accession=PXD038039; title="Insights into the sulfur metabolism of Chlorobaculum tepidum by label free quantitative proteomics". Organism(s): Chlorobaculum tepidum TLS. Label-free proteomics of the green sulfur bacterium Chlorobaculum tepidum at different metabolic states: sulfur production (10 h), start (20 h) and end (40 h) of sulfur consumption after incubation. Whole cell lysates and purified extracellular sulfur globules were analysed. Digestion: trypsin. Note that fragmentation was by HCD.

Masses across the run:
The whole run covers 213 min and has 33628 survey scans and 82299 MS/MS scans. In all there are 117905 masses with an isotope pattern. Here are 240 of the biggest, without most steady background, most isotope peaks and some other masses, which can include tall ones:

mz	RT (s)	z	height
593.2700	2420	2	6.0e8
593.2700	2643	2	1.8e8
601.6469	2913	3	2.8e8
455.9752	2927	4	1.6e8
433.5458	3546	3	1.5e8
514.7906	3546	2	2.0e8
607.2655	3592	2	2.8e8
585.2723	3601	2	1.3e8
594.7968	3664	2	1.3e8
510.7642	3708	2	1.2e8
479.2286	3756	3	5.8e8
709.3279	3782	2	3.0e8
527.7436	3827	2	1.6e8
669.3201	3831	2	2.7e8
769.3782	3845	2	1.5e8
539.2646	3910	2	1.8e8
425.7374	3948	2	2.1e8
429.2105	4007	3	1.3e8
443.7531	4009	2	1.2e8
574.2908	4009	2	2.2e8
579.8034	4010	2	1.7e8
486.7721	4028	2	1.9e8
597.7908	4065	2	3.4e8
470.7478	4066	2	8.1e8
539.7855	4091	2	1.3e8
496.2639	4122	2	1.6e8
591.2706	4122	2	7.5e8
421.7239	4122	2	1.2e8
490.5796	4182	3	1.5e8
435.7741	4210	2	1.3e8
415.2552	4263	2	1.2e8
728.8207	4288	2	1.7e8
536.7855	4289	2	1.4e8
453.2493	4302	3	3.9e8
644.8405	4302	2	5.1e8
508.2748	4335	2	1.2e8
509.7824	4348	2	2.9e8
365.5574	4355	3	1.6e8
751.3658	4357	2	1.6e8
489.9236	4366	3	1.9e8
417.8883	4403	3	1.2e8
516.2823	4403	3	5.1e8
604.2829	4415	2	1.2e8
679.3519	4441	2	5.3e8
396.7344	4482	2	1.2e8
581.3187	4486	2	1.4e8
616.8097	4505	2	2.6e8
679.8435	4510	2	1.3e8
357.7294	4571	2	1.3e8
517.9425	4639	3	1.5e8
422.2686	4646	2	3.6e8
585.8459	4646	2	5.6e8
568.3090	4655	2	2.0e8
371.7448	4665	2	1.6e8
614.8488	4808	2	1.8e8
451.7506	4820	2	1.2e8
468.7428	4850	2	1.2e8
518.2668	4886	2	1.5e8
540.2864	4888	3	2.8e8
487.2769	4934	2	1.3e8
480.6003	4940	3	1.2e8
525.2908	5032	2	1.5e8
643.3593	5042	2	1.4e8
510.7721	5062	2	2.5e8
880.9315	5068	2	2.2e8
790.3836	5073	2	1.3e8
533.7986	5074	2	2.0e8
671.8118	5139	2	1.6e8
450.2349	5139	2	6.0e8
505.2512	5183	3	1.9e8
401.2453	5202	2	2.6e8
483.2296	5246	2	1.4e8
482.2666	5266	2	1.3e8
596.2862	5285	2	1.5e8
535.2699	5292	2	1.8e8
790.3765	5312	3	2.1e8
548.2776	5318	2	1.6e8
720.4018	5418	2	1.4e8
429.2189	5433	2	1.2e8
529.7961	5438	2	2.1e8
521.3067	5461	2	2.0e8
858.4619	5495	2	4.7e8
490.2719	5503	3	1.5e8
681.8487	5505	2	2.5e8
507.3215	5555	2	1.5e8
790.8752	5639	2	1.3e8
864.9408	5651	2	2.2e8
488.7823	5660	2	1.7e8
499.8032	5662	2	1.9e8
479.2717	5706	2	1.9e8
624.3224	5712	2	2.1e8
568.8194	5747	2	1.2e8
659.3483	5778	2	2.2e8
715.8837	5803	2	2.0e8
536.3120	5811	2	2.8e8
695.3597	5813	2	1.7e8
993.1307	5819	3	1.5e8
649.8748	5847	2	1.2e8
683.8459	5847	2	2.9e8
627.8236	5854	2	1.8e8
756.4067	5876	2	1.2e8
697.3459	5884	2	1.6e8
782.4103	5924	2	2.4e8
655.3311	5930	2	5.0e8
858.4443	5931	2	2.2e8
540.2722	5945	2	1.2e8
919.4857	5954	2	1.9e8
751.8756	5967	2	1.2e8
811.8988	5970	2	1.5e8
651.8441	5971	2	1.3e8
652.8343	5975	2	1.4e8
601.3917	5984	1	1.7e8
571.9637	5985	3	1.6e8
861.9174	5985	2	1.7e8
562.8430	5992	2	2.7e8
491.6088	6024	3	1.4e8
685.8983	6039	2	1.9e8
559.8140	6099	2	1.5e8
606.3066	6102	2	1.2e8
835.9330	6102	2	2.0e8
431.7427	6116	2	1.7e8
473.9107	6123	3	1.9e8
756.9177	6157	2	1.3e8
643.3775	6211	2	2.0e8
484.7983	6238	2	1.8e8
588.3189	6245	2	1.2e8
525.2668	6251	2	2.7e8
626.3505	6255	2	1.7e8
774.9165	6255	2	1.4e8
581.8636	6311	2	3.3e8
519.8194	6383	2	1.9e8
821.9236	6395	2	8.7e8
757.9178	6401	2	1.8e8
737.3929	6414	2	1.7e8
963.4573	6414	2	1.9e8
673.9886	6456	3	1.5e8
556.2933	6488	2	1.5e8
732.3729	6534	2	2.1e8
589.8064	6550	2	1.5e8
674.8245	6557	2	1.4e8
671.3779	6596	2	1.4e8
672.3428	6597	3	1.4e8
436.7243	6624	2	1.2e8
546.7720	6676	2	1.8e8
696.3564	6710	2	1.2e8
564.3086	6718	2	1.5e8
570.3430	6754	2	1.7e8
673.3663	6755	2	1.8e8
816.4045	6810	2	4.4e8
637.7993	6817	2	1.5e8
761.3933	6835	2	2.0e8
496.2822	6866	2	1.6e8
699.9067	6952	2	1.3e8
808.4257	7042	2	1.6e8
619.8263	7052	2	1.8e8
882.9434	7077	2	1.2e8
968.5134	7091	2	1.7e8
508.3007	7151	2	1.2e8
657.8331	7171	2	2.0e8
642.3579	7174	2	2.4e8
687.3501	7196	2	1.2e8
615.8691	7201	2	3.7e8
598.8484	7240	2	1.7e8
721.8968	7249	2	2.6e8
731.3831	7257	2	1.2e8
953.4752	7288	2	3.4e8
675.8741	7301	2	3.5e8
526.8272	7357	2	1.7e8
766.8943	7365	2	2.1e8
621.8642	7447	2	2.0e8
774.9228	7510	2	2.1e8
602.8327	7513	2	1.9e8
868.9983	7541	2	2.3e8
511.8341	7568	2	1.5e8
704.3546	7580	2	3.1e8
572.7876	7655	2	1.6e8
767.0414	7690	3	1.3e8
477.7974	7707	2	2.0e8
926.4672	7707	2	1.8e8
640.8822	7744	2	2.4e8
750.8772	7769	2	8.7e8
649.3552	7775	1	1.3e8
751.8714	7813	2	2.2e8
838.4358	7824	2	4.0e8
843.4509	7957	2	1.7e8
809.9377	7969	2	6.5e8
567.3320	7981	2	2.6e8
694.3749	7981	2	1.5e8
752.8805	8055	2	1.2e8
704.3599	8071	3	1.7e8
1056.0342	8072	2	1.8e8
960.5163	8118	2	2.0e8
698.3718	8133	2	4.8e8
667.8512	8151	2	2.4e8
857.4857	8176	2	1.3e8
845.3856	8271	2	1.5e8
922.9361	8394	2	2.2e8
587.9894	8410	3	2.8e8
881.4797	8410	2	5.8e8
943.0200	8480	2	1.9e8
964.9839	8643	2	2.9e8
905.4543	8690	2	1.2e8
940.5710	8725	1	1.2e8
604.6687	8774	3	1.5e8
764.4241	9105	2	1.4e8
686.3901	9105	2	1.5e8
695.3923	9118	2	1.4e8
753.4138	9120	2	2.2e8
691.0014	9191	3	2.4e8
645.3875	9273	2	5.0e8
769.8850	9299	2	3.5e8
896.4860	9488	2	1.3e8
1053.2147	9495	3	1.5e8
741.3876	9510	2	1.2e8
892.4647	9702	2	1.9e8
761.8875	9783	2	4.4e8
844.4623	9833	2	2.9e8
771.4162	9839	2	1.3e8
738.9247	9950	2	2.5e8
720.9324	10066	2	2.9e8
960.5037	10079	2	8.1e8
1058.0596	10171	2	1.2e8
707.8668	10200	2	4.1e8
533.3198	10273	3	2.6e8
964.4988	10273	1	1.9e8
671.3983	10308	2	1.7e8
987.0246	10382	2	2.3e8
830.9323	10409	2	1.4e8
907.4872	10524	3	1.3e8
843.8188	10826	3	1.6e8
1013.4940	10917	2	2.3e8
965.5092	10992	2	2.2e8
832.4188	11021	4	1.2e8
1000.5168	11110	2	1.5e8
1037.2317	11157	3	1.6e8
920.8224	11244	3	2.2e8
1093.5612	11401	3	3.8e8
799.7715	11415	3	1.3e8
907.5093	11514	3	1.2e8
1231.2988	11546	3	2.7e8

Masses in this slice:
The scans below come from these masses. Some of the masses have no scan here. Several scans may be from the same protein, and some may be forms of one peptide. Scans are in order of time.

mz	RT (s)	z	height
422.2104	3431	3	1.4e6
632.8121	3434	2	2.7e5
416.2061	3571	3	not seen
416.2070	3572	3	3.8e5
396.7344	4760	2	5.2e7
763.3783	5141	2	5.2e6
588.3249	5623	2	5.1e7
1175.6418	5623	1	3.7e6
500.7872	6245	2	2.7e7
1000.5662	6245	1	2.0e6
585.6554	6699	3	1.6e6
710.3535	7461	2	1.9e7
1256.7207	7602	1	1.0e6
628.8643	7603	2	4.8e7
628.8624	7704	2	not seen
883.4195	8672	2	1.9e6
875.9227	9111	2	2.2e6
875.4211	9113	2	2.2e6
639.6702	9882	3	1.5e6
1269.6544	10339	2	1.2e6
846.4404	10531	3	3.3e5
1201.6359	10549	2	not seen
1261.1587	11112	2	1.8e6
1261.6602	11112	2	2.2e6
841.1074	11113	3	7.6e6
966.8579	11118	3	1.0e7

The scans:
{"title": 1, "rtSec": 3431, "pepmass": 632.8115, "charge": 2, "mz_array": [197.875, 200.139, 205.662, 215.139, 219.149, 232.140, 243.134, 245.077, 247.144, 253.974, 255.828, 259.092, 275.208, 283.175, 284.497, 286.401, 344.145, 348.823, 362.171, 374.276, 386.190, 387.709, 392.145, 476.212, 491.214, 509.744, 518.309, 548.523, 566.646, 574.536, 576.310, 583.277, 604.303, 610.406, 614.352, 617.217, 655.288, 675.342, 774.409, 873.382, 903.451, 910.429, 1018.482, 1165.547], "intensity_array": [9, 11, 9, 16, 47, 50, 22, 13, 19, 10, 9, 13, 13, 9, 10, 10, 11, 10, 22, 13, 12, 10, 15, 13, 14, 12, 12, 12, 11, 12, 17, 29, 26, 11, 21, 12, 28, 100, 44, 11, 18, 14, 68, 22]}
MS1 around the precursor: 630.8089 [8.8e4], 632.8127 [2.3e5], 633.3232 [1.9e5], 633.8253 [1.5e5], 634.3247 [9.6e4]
Putative IDs:
#1 VFDEVAKEN[+0.9840]GR [firm]
From: 3-oxoacyl-[acyl-carrier-protein] reductase (fabG, Q8KAP0)
Peaks accounted for:
int(AK) 200.139
a2 219.149
y2 232.140
int(DE) 245.077
b2 247.144
int(DEV) 344.145
b3 362.171
y7++ 387.709
int(FDE) 392.145
y4 476.212
b4 491.214
y9++ 509.744
y10++ 583.277
y5 604.303
y6 675.342
y7 774.409
y8 903.451
y9 1018.482
y10 1165.547

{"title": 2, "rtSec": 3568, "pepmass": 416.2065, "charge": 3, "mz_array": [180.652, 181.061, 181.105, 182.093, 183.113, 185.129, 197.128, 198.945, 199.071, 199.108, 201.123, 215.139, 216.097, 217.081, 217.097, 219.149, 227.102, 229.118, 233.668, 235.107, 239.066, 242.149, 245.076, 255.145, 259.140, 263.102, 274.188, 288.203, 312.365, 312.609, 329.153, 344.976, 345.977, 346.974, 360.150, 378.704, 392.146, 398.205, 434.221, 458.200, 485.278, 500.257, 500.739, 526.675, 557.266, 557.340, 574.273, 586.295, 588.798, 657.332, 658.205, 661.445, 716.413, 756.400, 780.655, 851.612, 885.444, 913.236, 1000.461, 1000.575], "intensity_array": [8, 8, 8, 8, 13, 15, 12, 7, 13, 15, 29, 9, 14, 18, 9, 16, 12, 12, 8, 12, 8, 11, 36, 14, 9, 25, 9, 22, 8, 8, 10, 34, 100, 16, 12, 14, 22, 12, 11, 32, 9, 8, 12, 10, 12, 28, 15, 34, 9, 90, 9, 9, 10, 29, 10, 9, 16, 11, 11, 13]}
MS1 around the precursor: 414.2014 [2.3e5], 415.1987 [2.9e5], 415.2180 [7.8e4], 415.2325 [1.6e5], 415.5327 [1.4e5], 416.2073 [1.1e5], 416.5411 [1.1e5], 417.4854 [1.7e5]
Against scan 1, the neutral mass is about 18.01 Da lighter. Moved by the same mass, divided by the ion's charge: scan 1's y4 to 458.200, y5 to 586.295, y6 to 657.332, y7 to 756.400, y7++ to 378.704.
Putative IDs:
#1 VFDEVAKEN[-17.0265]GR [fair]
From: 3-oxoacyl-[acyl-carrier-protein] reductase (fabG, Q8KAP0), if the peptide is right
Peaks accounted for:
a2 219.149
y3 329.153
y7++ 378.704
int(FDE) 392.146
y8-H2O++ 434.221
y4 458.200
y9++ 500.739
y10++ 574.273
y5 586.295
y6 657.332
y7 756.400
y8 885.444
y9 1000.461

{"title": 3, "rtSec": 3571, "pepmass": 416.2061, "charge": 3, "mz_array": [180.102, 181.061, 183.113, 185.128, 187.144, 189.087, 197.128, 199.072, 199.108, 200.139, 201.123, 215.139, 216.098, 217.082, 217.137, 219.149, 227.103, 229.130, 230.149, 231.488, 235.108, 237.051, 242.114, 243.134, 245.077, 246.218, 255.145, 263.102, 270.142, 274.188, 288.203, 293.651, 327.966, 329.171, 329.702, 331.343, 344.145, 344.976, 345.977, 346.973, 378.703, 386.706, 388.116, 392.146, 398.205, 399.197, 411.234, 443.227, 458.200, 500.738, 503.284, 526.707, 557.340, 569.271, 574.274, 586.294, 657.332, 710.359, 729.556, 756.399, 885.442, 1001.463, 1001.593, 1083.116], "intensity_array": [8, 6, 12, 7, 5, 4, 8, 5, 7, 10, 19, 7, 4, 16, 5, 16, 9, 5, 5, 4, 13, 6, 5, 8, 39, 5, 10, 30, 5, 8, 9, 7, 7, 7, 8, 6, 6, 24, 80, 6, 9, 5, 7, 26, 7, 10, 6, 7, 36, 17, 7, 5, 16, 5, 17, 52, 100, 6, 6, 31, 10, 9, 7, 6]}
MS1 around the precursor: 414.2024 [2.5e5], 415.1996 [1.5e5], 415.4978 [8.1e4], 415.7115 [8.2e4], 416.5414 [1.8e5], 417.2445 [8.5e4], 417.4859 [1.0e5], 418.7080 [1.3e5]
Against scan 1, the neutral mass is about 18.01 Da lighter. Shifted by that mass, divided by the ion's charge: that scan's y4 to 458.200, y5 to 586.294, y6 to 657.332, y7 to 756.399, y7++ to 378.703.
Putative IDs:
#1 VFDEVAKEN[-17.0265]GR [fair]
From: 3-oxoacyl-[acyl-carrier-protein] reductase (fabG, Q8KAP0), if the peptide is right
Peaks accounted for:
a2 219.149
y5++ 293.651
y6++ 329.171
int(DEV) 344.145
y7++ 378.703
int(FDE) 392.146
y8++ 443.227
y4 458.200
y9++ 500.738
y5-NH3 569.271
y10++ 574.274
y5 586.294
y6 657.332
y7 756.399
y8 885.442

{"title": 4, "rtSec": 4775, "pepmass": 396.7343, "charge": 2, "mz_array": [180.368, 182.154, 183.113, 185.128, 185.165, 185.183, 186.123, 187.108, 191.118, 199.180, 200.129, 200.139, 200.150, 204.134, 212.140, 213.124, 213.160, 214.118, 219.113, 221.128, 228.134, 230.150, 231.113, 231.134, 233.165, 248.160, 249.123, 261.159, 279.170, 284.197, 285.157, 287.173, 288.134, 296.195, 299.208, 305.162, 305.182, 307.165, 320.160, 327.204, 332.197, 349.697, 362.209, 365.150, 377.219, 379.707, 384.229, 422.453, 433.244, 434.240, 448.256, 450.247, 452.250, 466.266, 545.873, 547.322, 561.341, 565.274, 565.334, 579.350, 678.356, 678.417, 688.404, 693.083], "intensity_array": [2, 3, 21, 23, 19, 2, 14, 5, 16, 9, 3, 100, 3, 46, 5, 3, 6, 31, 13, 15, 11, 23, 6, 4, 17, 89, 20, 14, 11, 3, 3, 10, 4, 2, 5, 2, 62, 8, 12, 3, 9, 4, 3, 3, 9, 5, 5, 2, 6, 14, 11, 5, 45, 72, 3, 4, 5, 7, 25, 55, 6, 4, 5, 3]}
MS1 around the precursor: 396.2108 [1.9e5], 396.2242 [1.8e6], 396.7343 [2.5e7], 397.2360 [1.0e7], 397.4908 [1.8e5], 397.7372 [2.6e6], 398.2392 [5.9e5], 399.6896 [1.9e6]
Putative IDs:
#1 GGVIAFTK [fair]
#2 NIIFTGK [speculative]
Different peptides fit this precursor.
From: 3-oxoacyl-[acyl-carrier-protein] reductase (fabG, Q8KAP0), if the peptide is right
Peaks accounted for, assuming the first:
a3 186.123
b3 214.118
y2-H2O 230.150
y2-NH3 231.134
y2 248.160
int(VIA) 284.197
a4 299.208
int(AFT) 320.160
b4 327.204
int(IAF) 332.197
y3-H2O 377.219
int(IAFT) 433.244
y4-H2O 448.256
y4 466.266
y5-H2O 561.341
y5 579.350
y6 678.417

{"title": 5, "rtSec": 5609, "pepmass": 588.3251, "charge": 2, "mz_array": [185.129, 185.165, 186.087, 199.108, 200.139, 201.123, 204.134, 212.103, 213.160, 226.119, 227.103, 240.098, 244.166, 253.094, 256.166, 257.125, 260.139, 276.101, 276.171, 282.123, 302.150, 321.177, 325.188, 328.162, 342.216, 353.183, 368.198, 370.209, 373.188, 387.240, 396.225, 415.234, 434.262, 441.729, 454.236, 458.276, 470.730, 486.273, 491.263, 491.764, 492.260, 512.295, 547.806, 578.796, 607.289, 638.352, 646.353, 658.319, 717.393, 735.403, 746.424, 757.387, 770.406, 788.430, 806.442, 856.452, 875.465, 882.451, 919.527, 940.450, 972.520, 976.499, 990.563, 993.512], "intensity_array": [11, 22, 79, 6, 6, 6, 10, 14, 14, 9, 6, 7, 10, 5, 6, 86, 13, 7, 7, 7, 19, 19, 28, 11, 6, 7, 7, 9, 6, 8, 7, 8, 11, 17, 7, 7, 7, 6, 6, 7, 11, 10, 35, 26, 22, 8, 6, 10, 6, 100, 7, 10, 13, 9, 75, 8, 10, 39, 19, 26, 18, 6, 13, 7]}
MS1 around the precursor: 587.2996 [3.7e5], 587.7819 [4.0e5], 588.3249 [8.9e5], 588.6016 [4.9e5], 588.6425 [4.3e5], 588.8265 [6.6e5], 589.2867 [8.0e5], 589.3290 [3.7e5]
Putative IDs:
#1 ANAIAPGFISSK [firm]
From: 3-oxoacyl-[acyl-carrier-protein] reductase (fabG, Q8KAP0)
Peaks accounted for:
int(AI) 185.129
b2 186.087
int(IS) 201.123
int(APG) 226.119
b3-NH3 240.098
int(AIA) 256.166
b3 257.125
int(PGF) 302.150
y3 321.177
a4 342.216
b4-NH3 353.183
b4 370.209
int(APGF) 373.188
int(PGFI) 415.234
y4 434.262
y6 638.352
y7-H2O 717.393
y7 735.403
y8-H2O 788.430
y8 806.442
y9 919.527
y10 990.563

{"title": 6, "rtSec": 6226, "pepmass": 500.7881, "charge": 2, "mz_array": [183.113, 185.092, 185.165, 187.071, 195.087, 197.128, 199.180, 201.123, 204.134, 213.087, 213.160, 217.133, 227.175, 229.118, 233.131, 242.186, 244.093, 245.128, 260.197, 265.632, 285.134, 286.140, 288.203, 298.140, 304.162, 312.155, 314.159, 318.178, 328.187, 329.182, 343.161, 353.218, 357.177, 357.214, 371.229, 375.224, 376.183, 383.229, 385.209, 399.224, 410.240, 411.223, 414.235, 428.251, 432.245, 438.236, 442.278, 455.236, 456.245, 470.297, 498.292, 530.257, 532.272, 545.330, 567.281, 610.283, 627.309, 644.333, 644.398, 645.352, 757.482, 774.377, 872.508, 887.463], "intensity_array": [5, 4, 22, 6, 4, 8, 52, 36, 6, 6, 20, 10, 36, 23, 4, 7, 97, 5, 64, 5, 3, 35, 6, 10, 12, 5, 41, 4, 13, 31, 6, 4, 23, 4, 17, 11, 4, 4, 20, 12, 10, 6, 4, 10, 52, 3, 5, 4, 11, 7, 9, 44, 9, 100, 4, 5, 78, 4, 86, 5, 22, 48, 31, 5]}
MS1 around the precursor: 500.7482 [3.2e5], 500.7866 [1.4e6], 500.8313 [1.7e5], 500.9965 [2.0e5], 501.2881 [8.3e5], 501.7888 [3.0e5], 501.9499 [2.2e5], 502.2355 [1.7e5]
Putative IDs:
#1 GADLVIGDIK [firm]
From: 3-oxoacyl-[acyl-carrier-protein] reductase (fabG, Q8KAP0)
Peaks accounted for:
int(LV-CO) 185.165
int(AD) 187.071
int(DL-CO) 201.123
int(LV) 213.160
int(DL) 229.118
y2-H2O 242.186
b3 244.093
y2 260.197
int(IGD) 286.140
int(DLV) 328.187
a4 329.182
b4 357.177
y3-H2O 357.214
y3 375.224
int(VIGD) 385.209
int(ADLV) 399.224
y4-H2O 414.235
a5 428.251
y4 432.245
b5-H2O 438.236
b5 456.245
y5 545.330
y6 644.398
y7 757.482
y8 872.508
Probably co-isolated: LLFPPEER [z=2] - b2 227.175, y2 304.162, y4 530.257, y5 627.309, y6 774.377, y7 887.463

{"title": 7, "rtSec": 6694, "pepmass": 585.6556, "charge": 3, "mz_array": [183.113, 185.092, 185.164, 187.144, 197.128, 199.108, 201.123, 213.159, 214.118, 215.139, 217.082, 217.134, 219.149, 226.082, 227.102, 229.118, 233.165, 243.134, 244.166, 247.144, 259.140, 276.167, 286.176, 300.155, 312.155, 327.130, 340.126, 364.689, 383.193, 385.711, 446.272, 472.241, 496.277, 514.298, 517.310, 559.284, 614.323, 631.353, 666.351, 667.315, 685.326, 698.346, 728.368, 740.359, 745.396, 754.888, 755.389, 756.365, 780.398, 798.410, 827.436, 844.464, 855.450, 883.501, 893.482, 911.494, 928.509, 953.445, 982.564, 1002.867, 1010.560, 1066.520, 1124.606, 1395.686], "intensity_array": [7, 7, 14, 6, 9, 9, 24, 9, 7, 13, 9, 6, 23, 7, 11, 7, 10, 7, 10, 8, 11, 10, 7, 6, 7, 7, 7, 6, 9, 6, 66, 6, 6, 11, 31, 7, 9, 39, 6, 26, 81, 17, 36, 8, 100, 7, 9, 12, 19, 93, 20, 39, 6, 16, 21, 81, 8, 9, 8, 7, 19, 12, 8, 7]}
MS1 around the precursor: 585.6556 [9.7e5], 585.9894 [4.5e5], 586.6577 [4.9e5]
Putative IDs:
#1 ENGRIDILVNNAGITR [firm]
From: 3-oxoacyl-[acyl-carrier-protein] reductase (fabG, Q8KAP0)
Peaks accounted for:
int(LV-CO) 185.164
int(IT-CO) 187.144
int(IT-H2O) 197.128
int(ID-CO) 201.123
int(LV) 213.159
int(VN) 214.118
int(IT) 215.139
b2-H2O 226.082
int(ID) 229.118
y2-NH3 259.140
y2 276.167
y7-NH3++ 364.689
y4 446.272
y5 517.310
y6-NH3 614.323
y6 631.353
b6-H2O 667.315
b6 685.326
y7-NH3 728.368
y7 745.396
b7-H2O 780.398
b7 798.410
y8-NH3 827.436
y8 844.464
a8 883.501
b8-H2O 893.482
b8 911.494
a9 982.564
b9 1010.560
b10 1124.606

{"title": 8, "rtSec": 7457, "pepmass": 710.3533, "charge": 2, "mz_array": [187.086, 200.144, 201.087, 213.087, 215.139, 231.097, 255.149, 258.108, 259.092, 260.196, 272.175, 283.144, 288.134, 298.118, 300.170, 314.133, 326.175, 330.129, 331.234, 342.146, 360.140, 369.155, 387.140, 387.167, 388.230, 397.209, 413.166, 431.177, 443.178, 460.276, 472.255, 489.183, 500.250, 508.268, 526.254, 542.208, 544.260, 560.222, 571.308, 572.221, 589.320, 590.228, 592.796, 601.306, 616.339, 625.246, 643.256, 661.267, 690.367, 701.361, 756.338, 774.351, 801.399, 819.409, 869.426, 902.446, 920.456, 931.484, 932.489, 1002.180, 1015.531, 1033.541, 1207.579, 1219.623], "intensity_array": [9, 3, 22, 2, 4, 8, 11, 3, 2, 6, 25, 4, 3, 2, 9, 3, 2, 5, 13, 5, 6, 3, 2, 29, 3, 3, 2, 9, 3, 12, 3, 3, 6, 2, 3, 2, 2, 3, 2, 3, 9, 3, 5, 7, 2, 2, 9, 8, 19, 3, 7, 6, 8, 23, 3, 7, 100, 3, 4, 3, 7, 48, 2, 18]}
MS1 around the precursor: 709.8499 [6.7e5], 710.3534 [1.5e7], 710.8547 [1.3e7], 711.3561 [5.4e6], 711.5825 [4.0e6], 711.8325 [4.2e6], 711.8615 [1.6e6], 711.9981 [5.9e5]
Putative IDs:
#1 AEWLTETEEALK [firm]
From: 3-oxoacyl-[acyl-carrier-protein] reductase (fabG, Q8KAP0)
Peaks accounted for:
b2 201.087
int(TE-H2O) 213.087
int(LT) 215.139
int(TE) 231.097
int(EE) 259.092
y2 260.196
int(WL-CO) 272.175
int(WL) 300.170
int(EEA) 330.129
y3 331.234
int(ETE) 360.140
b3-H2O 369.155
b3 387.167
int(TEEA) 431.177
y4 460.276
a4 472.255
int(ETEE) 489.183
b4 500.250
y9-H2O++ 508.268
y5-H2O 571.308
y5 589.320
y6 690.367
y7-H2O 801.399
y7 819.409
y8-H2O 902.446
y8 920.456
y9-H2O 1015.531
y9 1033.541
y10 1219.623

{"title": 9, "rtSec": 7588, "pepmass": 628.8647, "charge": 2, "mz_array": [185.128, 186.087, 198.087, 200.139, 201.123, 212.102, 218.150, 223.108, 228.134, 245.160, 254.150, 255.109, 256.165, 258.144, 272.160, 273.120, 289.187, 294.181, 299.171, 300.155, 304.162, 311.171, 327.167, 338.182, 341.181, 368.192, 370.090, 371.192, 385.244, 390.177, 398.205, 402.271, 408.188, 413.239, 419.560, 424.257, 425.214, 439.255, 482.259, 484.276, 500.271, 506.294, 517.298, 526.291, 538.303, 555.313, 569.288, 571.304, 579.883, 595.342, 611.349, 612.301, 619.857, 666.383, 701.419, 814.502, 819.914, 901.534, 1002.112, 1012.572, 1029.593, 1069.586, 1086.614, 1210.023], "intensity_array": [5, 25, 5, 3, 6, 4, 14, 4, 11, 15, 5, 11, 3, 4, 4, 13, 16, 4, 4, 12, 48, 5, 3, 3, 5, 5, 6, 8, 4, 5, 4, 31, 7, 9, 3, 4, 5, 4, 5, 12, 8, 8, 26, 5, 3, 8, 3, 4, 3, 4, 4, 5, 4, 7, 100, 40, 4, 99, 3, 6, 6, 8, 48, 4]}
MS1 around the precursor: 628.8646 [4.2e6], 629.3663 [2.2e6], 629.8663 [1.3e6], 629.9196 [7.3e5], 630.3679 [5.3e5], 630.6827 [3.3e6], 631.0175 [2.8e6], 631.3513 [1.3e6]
Putative IDs:
#1 GIGQSIALDLAAK [firm]
From: 3-oxoacyl-[acyl-carrier-protein] reductase (fabG, Q8KAP0)
Peaks accounted for:
int(IA) 185.128
int(GQ) 186.087
a3 200.139
y2-NH3 201.123
y2 218.150
b3 228.134
int(GQS-H2O) 255.109
int(LAA) 256.165
y3-NH3 272.160
int(GQS) 273.120
y3 289.187
int(IGQ) 299.171
int(ALD) 300.155
b4-H2O 338.182
int(DLAA) 371.192
y4-NH3 385.244
y4 402.271
int(IALD) 413.239
b5-H2O 425.214
y5-NH3 500.271
y10-H2O++ 506.294
y5 517.298
b6-H2O 538.303
parent-H2O++ 619.857
y7 701.419
y8 814.502
y9 901.534
y10-NH3 1012.572
y10 1029.593
y11-NH3 1069.586
y11 1086.614

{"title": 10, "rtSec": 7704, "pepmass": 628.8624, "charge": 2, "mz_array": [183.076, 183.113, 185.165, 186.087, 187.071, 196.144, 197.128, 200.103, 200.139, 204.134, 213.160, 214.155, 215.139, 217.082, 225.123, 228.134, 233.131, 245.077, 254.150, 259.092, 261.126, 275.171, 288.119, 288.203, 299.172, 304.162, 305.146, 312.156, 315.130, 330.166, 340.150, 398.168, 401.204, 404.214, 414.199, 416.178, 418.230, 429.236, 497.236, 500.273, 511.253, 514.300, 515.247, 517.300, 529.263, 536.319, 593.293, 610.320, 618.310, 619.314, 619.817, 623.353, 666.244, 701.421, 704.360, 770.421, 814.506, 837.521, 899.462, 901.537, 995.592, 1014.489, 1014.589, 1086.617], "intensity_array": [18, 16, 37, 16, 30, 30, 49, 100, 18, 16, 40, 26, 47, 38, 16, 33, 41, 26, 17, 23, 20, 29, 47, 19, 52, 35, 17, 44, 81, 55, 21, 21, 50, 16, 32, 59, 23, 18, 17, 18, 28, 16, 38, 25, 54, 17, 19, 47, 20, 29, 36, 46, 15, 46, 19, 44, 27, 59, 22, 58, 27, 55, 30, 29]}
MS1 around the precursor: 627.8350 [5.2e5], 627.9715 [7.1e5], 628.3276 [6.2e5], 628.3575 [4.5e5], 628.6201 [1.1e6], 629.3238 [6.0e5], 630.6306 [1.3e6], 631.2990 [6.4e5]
Same precursor as scan 9, but 2 min later. The peaks in common include scan 9's b3, y5, y7, y8, y9 and y11.
Putative IDs:
#1 GIGQSIALDLAAK [good]
From: 3-oxoacyl-[acyl-carrier-protein] reductase (fabG, Q8KAP0)
Peaks accounted for:
a3 200.139
b3 228.134
y5-NH3 500.273
y5 517.300
b7-NH3 610.320
y7 701.421
y8 814.506
y9 901.537
y11 1086.617
Probably co-isolated: QLDEFSTFIR [z=2] - y2 288.203, y4 536.319, y5 623.353, y6 770.421, y7 899.462, y8 1014.489

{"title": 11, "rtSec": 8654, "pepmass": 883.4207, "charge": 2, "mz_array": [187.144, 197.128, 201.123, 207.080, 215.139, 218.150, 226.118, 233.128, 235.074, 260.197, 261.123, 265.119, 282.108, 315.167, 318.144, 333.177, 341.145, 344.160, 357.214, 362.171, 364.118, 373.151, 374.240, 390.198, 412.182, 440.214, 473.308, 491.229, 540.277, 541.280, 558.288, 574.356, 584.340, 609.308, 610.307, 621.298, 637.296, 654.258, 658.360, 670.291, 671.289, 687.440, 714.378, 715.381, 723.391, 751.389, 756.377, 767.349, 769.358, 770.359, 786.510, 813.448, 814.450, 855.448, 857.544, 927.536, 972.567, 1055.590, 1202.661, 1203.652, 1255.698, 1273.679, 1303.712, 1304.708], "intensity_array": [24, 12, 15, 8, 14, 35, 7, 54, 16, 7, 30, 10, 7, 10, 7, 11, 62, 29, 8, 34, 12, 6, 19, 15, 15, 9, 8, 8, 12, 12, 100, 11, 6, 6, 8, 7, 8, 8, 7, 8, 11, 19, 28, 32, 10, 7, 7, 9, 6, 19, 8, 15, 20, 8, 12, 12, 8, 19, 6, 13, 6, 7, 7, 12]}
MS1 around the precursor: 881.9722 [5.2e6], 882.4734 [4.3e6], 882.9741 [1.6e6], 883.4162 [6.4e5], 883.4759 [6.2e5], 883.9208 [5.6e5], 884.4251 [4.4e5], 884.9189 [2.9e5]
Putative IDs:
#1 M[+15.9949]SEEDWDAVLTVNLK [good]
From: 3-oxoacyl-[acyl-carrier-protein] reductase (fabG, Q8KAP0)
Peaks accounted for:
a2 207.080
b2 235.074
y2 260.197
y3-NH3 357.214
b3 364.118
y3 374.240
y4 473.308
y5 574.356
y6 687.440
y7 786.510
y8 857.544
y9 972.567
y11 1273.679

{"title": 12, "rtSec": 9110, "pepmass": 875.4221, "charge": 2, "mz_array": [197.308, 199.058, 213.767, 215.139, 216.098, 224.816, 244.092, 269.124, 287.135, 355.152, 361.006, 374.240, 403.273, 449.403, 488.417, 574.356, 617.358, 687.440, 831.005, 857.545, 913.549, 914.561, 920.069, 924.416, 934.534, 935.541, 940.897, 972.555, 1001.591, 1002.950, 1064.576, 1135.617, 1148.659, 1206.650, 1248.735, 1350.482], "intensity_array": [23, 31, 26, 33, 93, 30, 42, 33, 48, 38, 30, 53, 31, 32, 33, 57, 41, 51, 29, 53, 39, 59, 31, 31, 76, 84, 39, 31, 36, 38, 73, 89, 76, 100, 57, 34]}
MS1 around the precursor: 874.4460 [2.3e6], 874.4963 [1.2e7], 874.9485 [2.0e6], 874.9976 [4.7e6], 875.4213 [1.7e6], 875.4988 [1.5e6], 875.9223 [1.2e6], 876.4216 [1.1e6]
Compared with scan 11, this peptide measures about 16.00 Da lighter. Recurring here: that scan's y3, y5, y6 and y8.
Putative IDs:
#1 MSEEDWDAVLTVNLK [good]
From: 3-oxoacyl-[acyl-carrier-protein] reductase (fabG, Q8KAP0)
Peaks accounted for:
y3 374.240
y5 574.356
y6 687.440
y8 857.545

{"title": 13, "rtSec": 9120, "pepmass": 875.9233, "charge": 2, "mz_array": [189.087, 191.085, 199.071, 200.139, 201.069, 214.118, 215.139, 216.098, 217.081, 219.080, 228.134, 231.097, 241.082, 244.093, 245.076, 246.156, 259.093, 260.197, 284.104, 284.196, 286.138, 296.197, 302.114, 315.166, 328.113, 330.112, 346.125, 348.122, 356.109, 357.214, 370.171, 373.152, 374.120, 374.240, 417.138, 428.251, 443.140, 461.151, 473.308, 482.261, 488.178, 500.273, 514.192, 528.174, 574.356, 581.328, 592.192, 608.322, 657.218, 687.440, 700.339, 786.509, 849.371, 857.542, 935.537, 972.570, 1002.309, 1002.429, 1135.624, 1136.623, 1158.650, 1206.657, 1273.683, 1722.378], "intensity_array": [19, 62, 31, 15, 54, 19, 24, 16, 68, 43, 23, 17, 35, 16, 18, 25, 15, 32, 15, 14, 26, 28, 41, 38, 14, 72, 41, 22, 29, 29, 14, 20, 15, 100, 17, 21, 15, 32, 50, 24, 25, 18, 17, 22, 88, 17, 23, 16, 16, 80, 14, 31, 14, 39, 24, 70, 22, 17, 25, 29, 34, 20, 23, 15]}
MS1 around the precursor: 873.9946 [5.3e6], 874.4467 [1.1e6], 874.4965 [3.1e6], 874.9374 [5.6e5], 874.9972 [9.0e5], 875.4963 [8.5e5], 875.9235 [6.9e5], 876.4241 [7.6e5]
Putative IDs:
#1 MSEEDWDAVLTVNLK at M+1 [firm]
From: 3-oxoacyl-[acyl-carrier-protein] reductase (fabG, Q8KAP0)
Peaks accounted for:
int(SE-CO) 189.087
a2 191.085
int(SE-H2O) 199.071
int(NL-CO) 200.139
b2-H2O 201.069
int(VN) 214.118
int(LT) 215.139
int(SE) 217.081
b2 219.080
int(NL) 228.134
int(EE-CO) 231.097
int(EE-H2O) 241.082
int(ED) 245.076
int(EE) 259.093
y2 260.197
int(AVL) 284.196
int(DAV) 286.138
int(DW) 302.114
int(TVN) 315.166
int(SEE-H2O) 328.113
b3-H2O 330.112
int(SEE) 346.125
b3 348.122
int(EED-H2O) 356.109
y3-NH3 357.214
int(WDA) 373.152
int(EED) 374.120
y3 374.240
int(DWD) 417.138
int(LTVN) 428.251
int(SEED) 461.151
y4 473.308
int(DWDA) 488.178
y5 574.356
b5 592.192
y6 687.440
y7 786.509
y8 857.542
y9 972.570
y10 1158.650
y11 1273.683

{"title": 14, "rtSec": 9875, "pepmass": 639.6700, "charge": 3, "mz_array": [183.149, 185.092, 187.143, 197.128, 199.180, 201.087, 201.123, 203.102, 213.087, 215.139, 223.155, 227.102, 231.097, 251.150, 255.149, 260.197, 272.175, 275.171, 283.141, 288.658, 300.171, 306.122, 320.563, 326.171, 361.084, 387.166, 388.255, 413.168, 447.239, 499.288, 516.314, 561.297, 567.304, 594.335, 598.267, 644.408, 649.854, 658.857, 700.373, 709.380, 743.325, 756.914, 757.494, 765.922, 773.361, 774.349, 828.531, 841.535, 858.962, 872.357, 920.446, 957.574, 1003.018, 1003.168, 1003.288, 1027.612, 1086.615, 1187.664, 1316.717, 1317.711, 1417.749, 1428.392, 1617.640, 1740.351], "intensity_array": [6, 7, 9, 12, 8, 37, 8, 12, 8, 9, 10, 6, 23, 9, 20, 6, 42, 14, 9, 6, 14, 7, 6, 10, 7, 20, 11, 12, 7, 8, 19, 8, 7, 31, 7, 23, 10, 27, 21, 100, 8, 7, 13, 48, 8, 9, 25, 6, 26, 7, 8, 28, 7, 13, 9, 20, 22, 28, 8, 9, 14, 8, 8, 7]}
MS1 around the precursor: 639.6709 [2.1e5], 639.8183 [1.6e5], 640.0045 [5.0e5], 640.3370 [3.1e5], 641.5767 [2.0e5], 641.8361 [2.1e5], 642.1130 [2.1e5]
Relative to scan 8, the neutral mass is about 497.30 Da heavier. Shared peaks include that scan's b2 and b3. Moved by the same mass: that scan's y2 to 757.494 (y7 here), y3 to 828.531 (y8 here), y4 to 957.574 (y9 here), y5 to 1086.615 (y10 here), y6 to 1187.664 (y11 here).
Putative IDs:
#1 AEWLTETEEALKQLGAK [firm]
From: 3-oxoacyl-[acyl-carrier-protein] reductase (fabG, Q8KAP0)
Peaks accounted for:
int(LT-CO) 187.143
int(LT-H2O) 197.128
b2 201.087
y2-NH3 201.123
int(TE-CO) 203.102
int(TE-H2O) 213.087
int(LT) 215.139
int(TE) 231.097
int(WL-CO) 272.175
y3 275.171
int(WL) 300.171
b3 387.166
y4 388.255
y5-NH3 499.288
y5 516.314
y11++ 594.335
y6 644.408
y12-H2O++ 649.854
y12++ 658.857
y13-H2O++ 700.373
y13++ 709.380
y14-H2O++ 756.914
y7 757.494
y14++ 765.922
y8 828.531
y15++ 858.962
y9 957.574
y10 1086.615
y11 1187.664
y13 1417.749

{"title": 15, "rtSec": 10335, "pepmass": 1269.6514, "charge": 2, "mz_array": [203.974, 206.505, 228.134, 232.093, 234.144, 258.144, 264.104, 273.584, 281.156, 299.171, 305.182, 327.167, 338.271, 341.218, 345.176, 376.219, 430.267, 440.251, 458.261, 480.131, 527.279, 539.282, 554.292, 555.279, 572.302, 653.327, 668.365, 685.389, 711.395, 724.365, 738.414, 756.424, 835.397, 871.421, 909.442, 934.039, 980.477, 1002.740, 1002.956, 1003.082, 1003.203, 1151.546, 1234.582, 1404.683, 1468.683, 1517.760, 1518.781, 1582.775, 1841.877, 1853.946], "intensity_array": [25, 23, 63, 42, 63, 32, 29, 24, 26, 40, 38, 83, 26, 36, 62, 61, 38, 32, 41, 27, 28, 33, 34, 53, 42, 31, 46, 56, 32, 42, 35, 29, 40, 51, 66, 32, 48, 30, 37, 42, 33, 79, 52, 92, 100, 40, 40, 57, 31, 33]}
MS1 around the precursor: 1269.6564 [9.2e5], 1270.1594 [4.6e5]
Putative IDs:
#1 SGSIINIASIIGLM[+15.9949]GNAGQANYAASK at M+1 [firm]
From: 3-oxoacyl-[acyl-carrier-protein] reductase (fabG, Q8KAP0)
Peaks accounted for:
int(IN) 228.134
b3 232.093
y2 234.144
int(GSI) 258.144
int(NIA) 299.171
y3 305.182
b4-H2O 327.167
int(IIN) 341.218
b4 345.176
y4 376.219
a5 430.267
b5-H2O 440.251
b5 458.261
y5 539.282
b6-H2O 554.292
b6-NH3 555.279
b6 572.302
y6 653.327
b7-NH3 668.365
b7 685.389
y7 724.365
b8-H2O 738.414
b8 756.424
y8-NH3 835.397
y9 909.442
y10 980.477
y12 1151.546
y13-CH4SO 1234.582
y15-CH4SO 1404.683
y15 1468.683
y16-CH4SO 1517.760

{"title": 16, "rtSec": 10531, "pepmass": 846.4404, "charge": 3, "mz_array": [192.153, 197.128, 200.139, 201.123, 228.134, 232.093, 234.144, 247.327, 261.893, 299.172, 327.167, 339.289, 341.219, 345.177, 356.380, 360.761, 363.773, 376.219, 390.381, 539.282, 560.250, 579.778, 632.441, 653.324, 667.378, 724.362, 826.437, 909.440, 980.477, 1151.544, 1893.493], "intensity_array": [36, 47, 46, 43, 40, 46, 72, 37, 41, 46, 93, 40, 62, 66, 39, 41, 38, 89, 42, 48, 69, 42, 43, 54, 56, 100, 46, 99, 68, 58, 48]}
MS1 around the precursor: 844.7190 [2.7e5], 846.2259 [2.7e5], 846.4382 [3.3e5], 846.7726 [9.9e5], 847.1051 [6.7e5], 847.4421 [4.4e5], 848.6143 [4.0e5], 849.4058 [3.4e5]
Putative IDs:
#1 SGSIINIASIIGLM[+15.9949]GNAGQANYAASK [good]
From: 3-oxoacyl-[acyl-carrier-protein] reductase (fabG, Q8KAP0)
Peaks accounted for:
int(IN-CO) 200.139
int(SI) 201.123
int(IN) 228.134
b3 232.093
y2 234.144
int(NIA) 299.172
y6++ 327.167
int(IIN) 341.219
b4 345.177
y4 376.219
y5 539.282
y6 653.324
b7-H2O 667.378
y7 724.362
b9-NH3 826.437
y9 909.440
y10 980.477
y12 1151.544

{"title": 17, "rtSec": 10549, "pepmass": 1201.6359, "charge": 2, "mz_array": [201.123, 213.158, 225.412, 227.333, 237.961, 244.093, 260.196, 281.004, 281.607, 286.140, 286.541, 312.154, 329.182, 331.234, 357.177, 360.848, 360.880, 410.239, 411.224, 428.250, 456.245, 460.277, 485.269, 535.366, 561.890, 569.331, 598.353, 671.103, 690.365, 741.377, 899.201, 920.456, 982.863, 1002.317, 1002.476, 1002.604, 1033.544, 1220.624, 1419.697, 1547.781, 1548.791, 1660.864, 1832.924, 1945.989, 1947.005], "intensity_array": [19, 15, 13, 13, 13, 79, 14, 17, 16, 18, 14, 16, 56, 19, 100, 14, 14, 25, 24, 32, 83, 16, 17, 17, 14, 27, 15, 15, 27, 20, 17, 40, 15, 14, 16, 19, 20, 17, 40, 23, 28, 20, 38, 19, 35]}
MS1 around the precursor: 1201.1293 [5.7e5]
Putative IDs:
#1 GADLVIGDIKAEWLTETEEALK at M+1 [firm]
From: 3-oxoacyl-[acyl-carrier-protein] reductase (fabG, Q8KAP0)
Peaks accounted for:
int(LV) 213.158
b3 244.093
y2 260.196
int(IGD) 286.140
a4 329.182
y3 331.234
b4 357.177
a5 428.250
b5 456.245
y4 460.277
b6 569.331
y6 690.365
b8 741.377
y8 920.456
y9 1033.544
y12 1419.697
y13 1547.781
y13 M+1 1548.791
y14 1660.864
y16 1832.924
y17 1945.989
y17 M+1 1947.005

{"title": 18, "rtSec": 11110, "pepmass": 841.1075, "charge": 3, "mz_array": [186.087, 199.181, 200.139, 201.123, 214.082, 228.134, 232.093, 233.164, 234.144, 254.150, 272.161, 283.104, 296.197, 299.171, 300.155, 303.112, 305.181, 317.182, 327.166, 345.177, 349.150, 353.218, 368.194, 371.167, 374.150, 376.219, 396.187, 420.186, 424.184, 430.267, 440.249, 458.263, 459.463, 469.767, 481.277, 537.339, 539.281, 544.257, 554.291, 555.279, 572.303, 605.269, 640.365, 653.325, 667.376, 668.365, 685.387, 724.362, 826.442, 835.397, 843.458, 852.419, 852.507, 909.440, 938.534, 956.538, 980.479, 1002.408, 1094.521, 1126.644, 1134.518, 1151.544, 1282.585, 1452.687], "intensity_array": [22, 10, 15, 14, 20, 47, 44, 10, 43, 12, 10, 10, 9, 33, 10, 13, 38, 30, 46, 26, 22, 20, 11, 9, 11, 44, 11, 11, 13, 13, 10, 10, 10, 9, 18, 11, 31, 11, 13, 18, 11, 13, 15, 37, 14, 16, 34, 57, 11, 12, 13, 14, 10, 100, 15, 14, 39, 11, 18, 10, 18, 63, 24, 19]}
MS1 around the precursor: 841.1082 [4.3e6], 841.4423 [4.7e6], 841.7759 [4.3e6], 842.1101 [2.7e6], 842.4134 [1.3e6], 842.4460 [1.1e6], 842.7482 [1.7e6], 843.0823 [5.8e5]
Relative to scan 16, the neutral mass is about 16.00 Da lighter. Recurring here: that scan's y4, y5, y6, y6++, y7, y9, y10 and y12.
Putative IDs:
#1 SGSIINIASIIGLMGNAGQANYAASK [firm]
From: 3-oxoacyl-[acyl-carrier-protein] reductase (fabG, Q8KAP0)
Peaks accounted for:
int(NA) 186.087
int(IN-CO) 200.139
int(SI) 201.123
b3-H2O 214.082
int(IN) 228.134
b3 232.093
y2 234.144
int(IAS-H2O) 254.150
int(IAS) 272.161
int(NIA) 299.171
int(MGN) 303.112
y3 305.181
a4 317.182
y6++ 327.166
b4 345.177
int(ANY) 349.150
int(NAGQ) 371.167
int(MGNA) 374.150
y4 376.219
int(ANYA) 420.186
a5 430.267
b5-H2O 440.249
b5 458.263
y5 539.281
b6-H2O 554.291
b6-NH3 555.279
b6 572.303
y6 653.325
b7-H2O 667.376
b7-NH3 668.365
b7 685.387
y7 724.362
y8-NH3 835.397
b9 843.458
y8 852.419
y9 909.440
b10-H2O 938.534
b10 956.538
y10 980.479
y11 1094.521
b12 1126.644
y12-NH3 1134.518
y12 1151.544
y13 1282.585
y15 1452.687

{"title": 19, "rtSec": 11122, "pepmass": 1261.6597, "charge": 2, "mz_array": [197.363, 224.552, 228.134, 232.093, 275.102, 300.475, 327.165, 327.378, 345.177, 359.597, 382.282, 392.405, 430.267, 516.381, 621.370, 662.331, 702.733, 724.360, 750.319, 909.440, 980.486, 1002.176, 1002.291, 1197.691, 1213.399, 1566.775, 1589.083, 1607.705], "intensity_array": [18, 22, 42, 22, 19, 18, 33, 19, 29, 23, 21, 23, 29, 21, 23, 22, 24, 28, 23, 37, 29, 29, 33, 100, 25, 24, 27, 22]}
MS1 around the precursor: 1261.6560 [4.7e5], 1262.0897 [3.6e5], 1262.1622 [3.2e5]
Putative IDs:
#1 SGSIINIASIIGLMGNAGQANYAASK at M+1 [tentative]
From: 3-oxoacyl-[acyl-carrier-protein] reductase (fabG, Q8KAP0), if the peptide is right
Peaks accounted for:
b3 232.093
b4-H2O 327.165
b4 345.177
y7 724.360
y9 909.440
y10 980.486

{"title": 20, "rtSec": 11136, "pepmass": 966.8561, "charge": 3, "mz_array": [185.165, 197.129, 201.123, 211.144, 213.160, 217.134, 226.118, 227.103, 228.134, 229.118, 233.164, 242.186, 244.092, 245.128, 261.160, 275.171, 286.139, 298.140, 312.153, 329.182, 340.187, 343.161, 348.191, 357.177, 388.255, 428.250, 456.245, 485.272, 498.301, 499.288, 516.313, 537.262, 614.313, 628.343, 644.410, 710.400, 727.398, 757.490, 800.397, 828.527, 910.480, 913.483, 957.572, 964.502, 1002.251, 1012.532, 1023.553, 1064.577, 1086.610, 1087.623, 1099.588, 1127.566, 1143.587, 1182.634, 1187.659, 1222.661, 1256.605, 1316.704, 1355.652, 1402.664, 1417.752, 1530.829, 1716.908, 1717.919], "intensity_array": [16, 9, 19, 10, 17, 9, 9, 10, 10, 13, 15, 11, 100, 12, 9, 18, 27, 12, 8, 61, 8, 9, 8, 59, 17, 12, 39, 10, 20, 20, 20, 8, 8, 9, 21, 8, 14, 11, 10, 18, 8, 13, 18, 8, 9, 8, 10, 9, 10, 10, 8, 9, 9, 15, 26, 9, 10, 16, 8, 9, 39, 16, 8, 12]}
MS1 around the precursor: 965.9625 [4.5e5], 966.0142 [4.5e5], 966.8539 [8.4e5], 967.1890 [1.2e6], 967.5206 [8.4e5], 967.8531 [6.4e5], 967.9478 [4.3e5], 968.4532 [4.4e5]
Compared with scan 14, the neutral mass is about 981.56 Da heavier. Shared peaks include scan 14's y5, y6, y7, y8, y9, y10, y11 and y13. Shifted by that mass: scan 14's b2 to 1182.634 (b12 here).
Putative IDs:
#1 GADLVIGDIKAEWLTETEEALKQLGAK [firm]
From: 3-oxoacyl-[acyl-carrier-protein] reductase (fabG, Q8KAP0)
Peaks accounted for:
int(LV-CO) 185.165
y2-NH3 201.123
int(LV) 213.160
int(DL) 229.118
int(IK) 242.186
b3 244.092
y3 275.171
int(IGD) 286.139
a4 329.182
b4 357.177
y4 388.255
a5 428.250
b5 456.245
y5-NH3 499.288
y5 516.313
y6 644.410
y7 757.490
y8 828.527
y9 957.572
y10 1086.610
b12 1182.634
y11 1187.659
y12 1316.704
y13 1417.752
y14 1530.829
y15 1716.908
y15 M+1 1717.919

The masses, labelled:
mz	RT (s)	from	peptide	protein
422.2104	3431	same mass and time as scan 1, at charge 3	VFDEVAKEN[+0.9840]GR	fabG
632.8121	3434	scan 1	VFDEVAKEN[+0.9840]GR	fabG
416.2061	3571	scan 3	VFDEVAKEN[-17.0265]GR (uncertain)	fabG, if the peptide is right
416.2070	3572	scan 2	VFDEVAKEN[-17.0265]GR (uncertain)	fabG, if the peptide is right
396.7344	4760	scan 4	GGVIAFTK (uncertain)	fabG, if the peptide is right
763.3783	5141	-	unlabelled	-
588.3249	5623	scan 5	ANAIAPGFISSK	fabG
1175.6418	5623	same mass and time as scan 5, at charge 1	ANAIAPGFISSK	fabG
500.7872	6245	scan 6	GADLVIGDIK	fabG
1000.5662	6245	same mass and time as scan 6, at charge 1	GADLVIGDIK	fabG
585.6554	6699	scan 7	ENGRIDILVNNAGITR	fabG
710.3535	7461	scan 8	AEWLTETEEALK	fabG
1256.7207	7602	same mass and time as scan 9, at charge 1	GIGQSIALDLAAK	fabG
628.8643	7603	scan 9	GIGQSIALDLAAK	fabG
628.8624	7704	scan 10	GIGQSIALDLAAK	fabG
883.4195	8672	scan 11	M[+15.9949]SEEDWDAVLTVNLK	fabG
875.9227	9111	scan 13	MSEEDWDAVLTVNLK at M+1	fabG
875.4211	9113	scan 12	MSEEDWDAVLTVNLK	fabG
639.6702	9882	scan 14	AEWLTETEEALKQLGAK	fabG
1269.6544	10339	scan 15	SGSIINIASIIGLM[+15.9949]GNAGQANYAASK at M+1	fabG
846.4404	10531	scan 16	SGSIINIASIIGLM[+15.9949]GNAGQANYAASK	fabG
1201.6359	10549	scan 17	GADLVIGDIKAEWLTETEEALK at M+1	fabG
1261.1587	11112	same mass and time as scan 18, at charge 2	SGSIINIASIIGLMGNAGQANYAASK	fabG
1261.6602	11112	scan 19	SGSIINIASIIGLMGNAGQANYAASK at M+1 (uncertain)	fabG, if the peptide is right
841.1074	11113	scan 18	SGSIINIASIIGLMGNAGQANYAASK	fabG
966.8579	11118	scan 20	GADLVIGDIKAEWLTETEEALKQLGAK	fabG

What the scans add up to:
- Scans 1, 5, 6, 7, 8, 9, 10, 11, 12, 13, 14, 15, 16, 17, 18 and 20: 11 peptides of 3-oxoacyl-[acyl-carrier-protein] reductase (fabG, Q8KAP0). These scans cover residues 15-54, 71-93, 100-114, 132-157 and 178-189 of its 245 residues. Scans 2, 3, 4 and 19 may belong here too.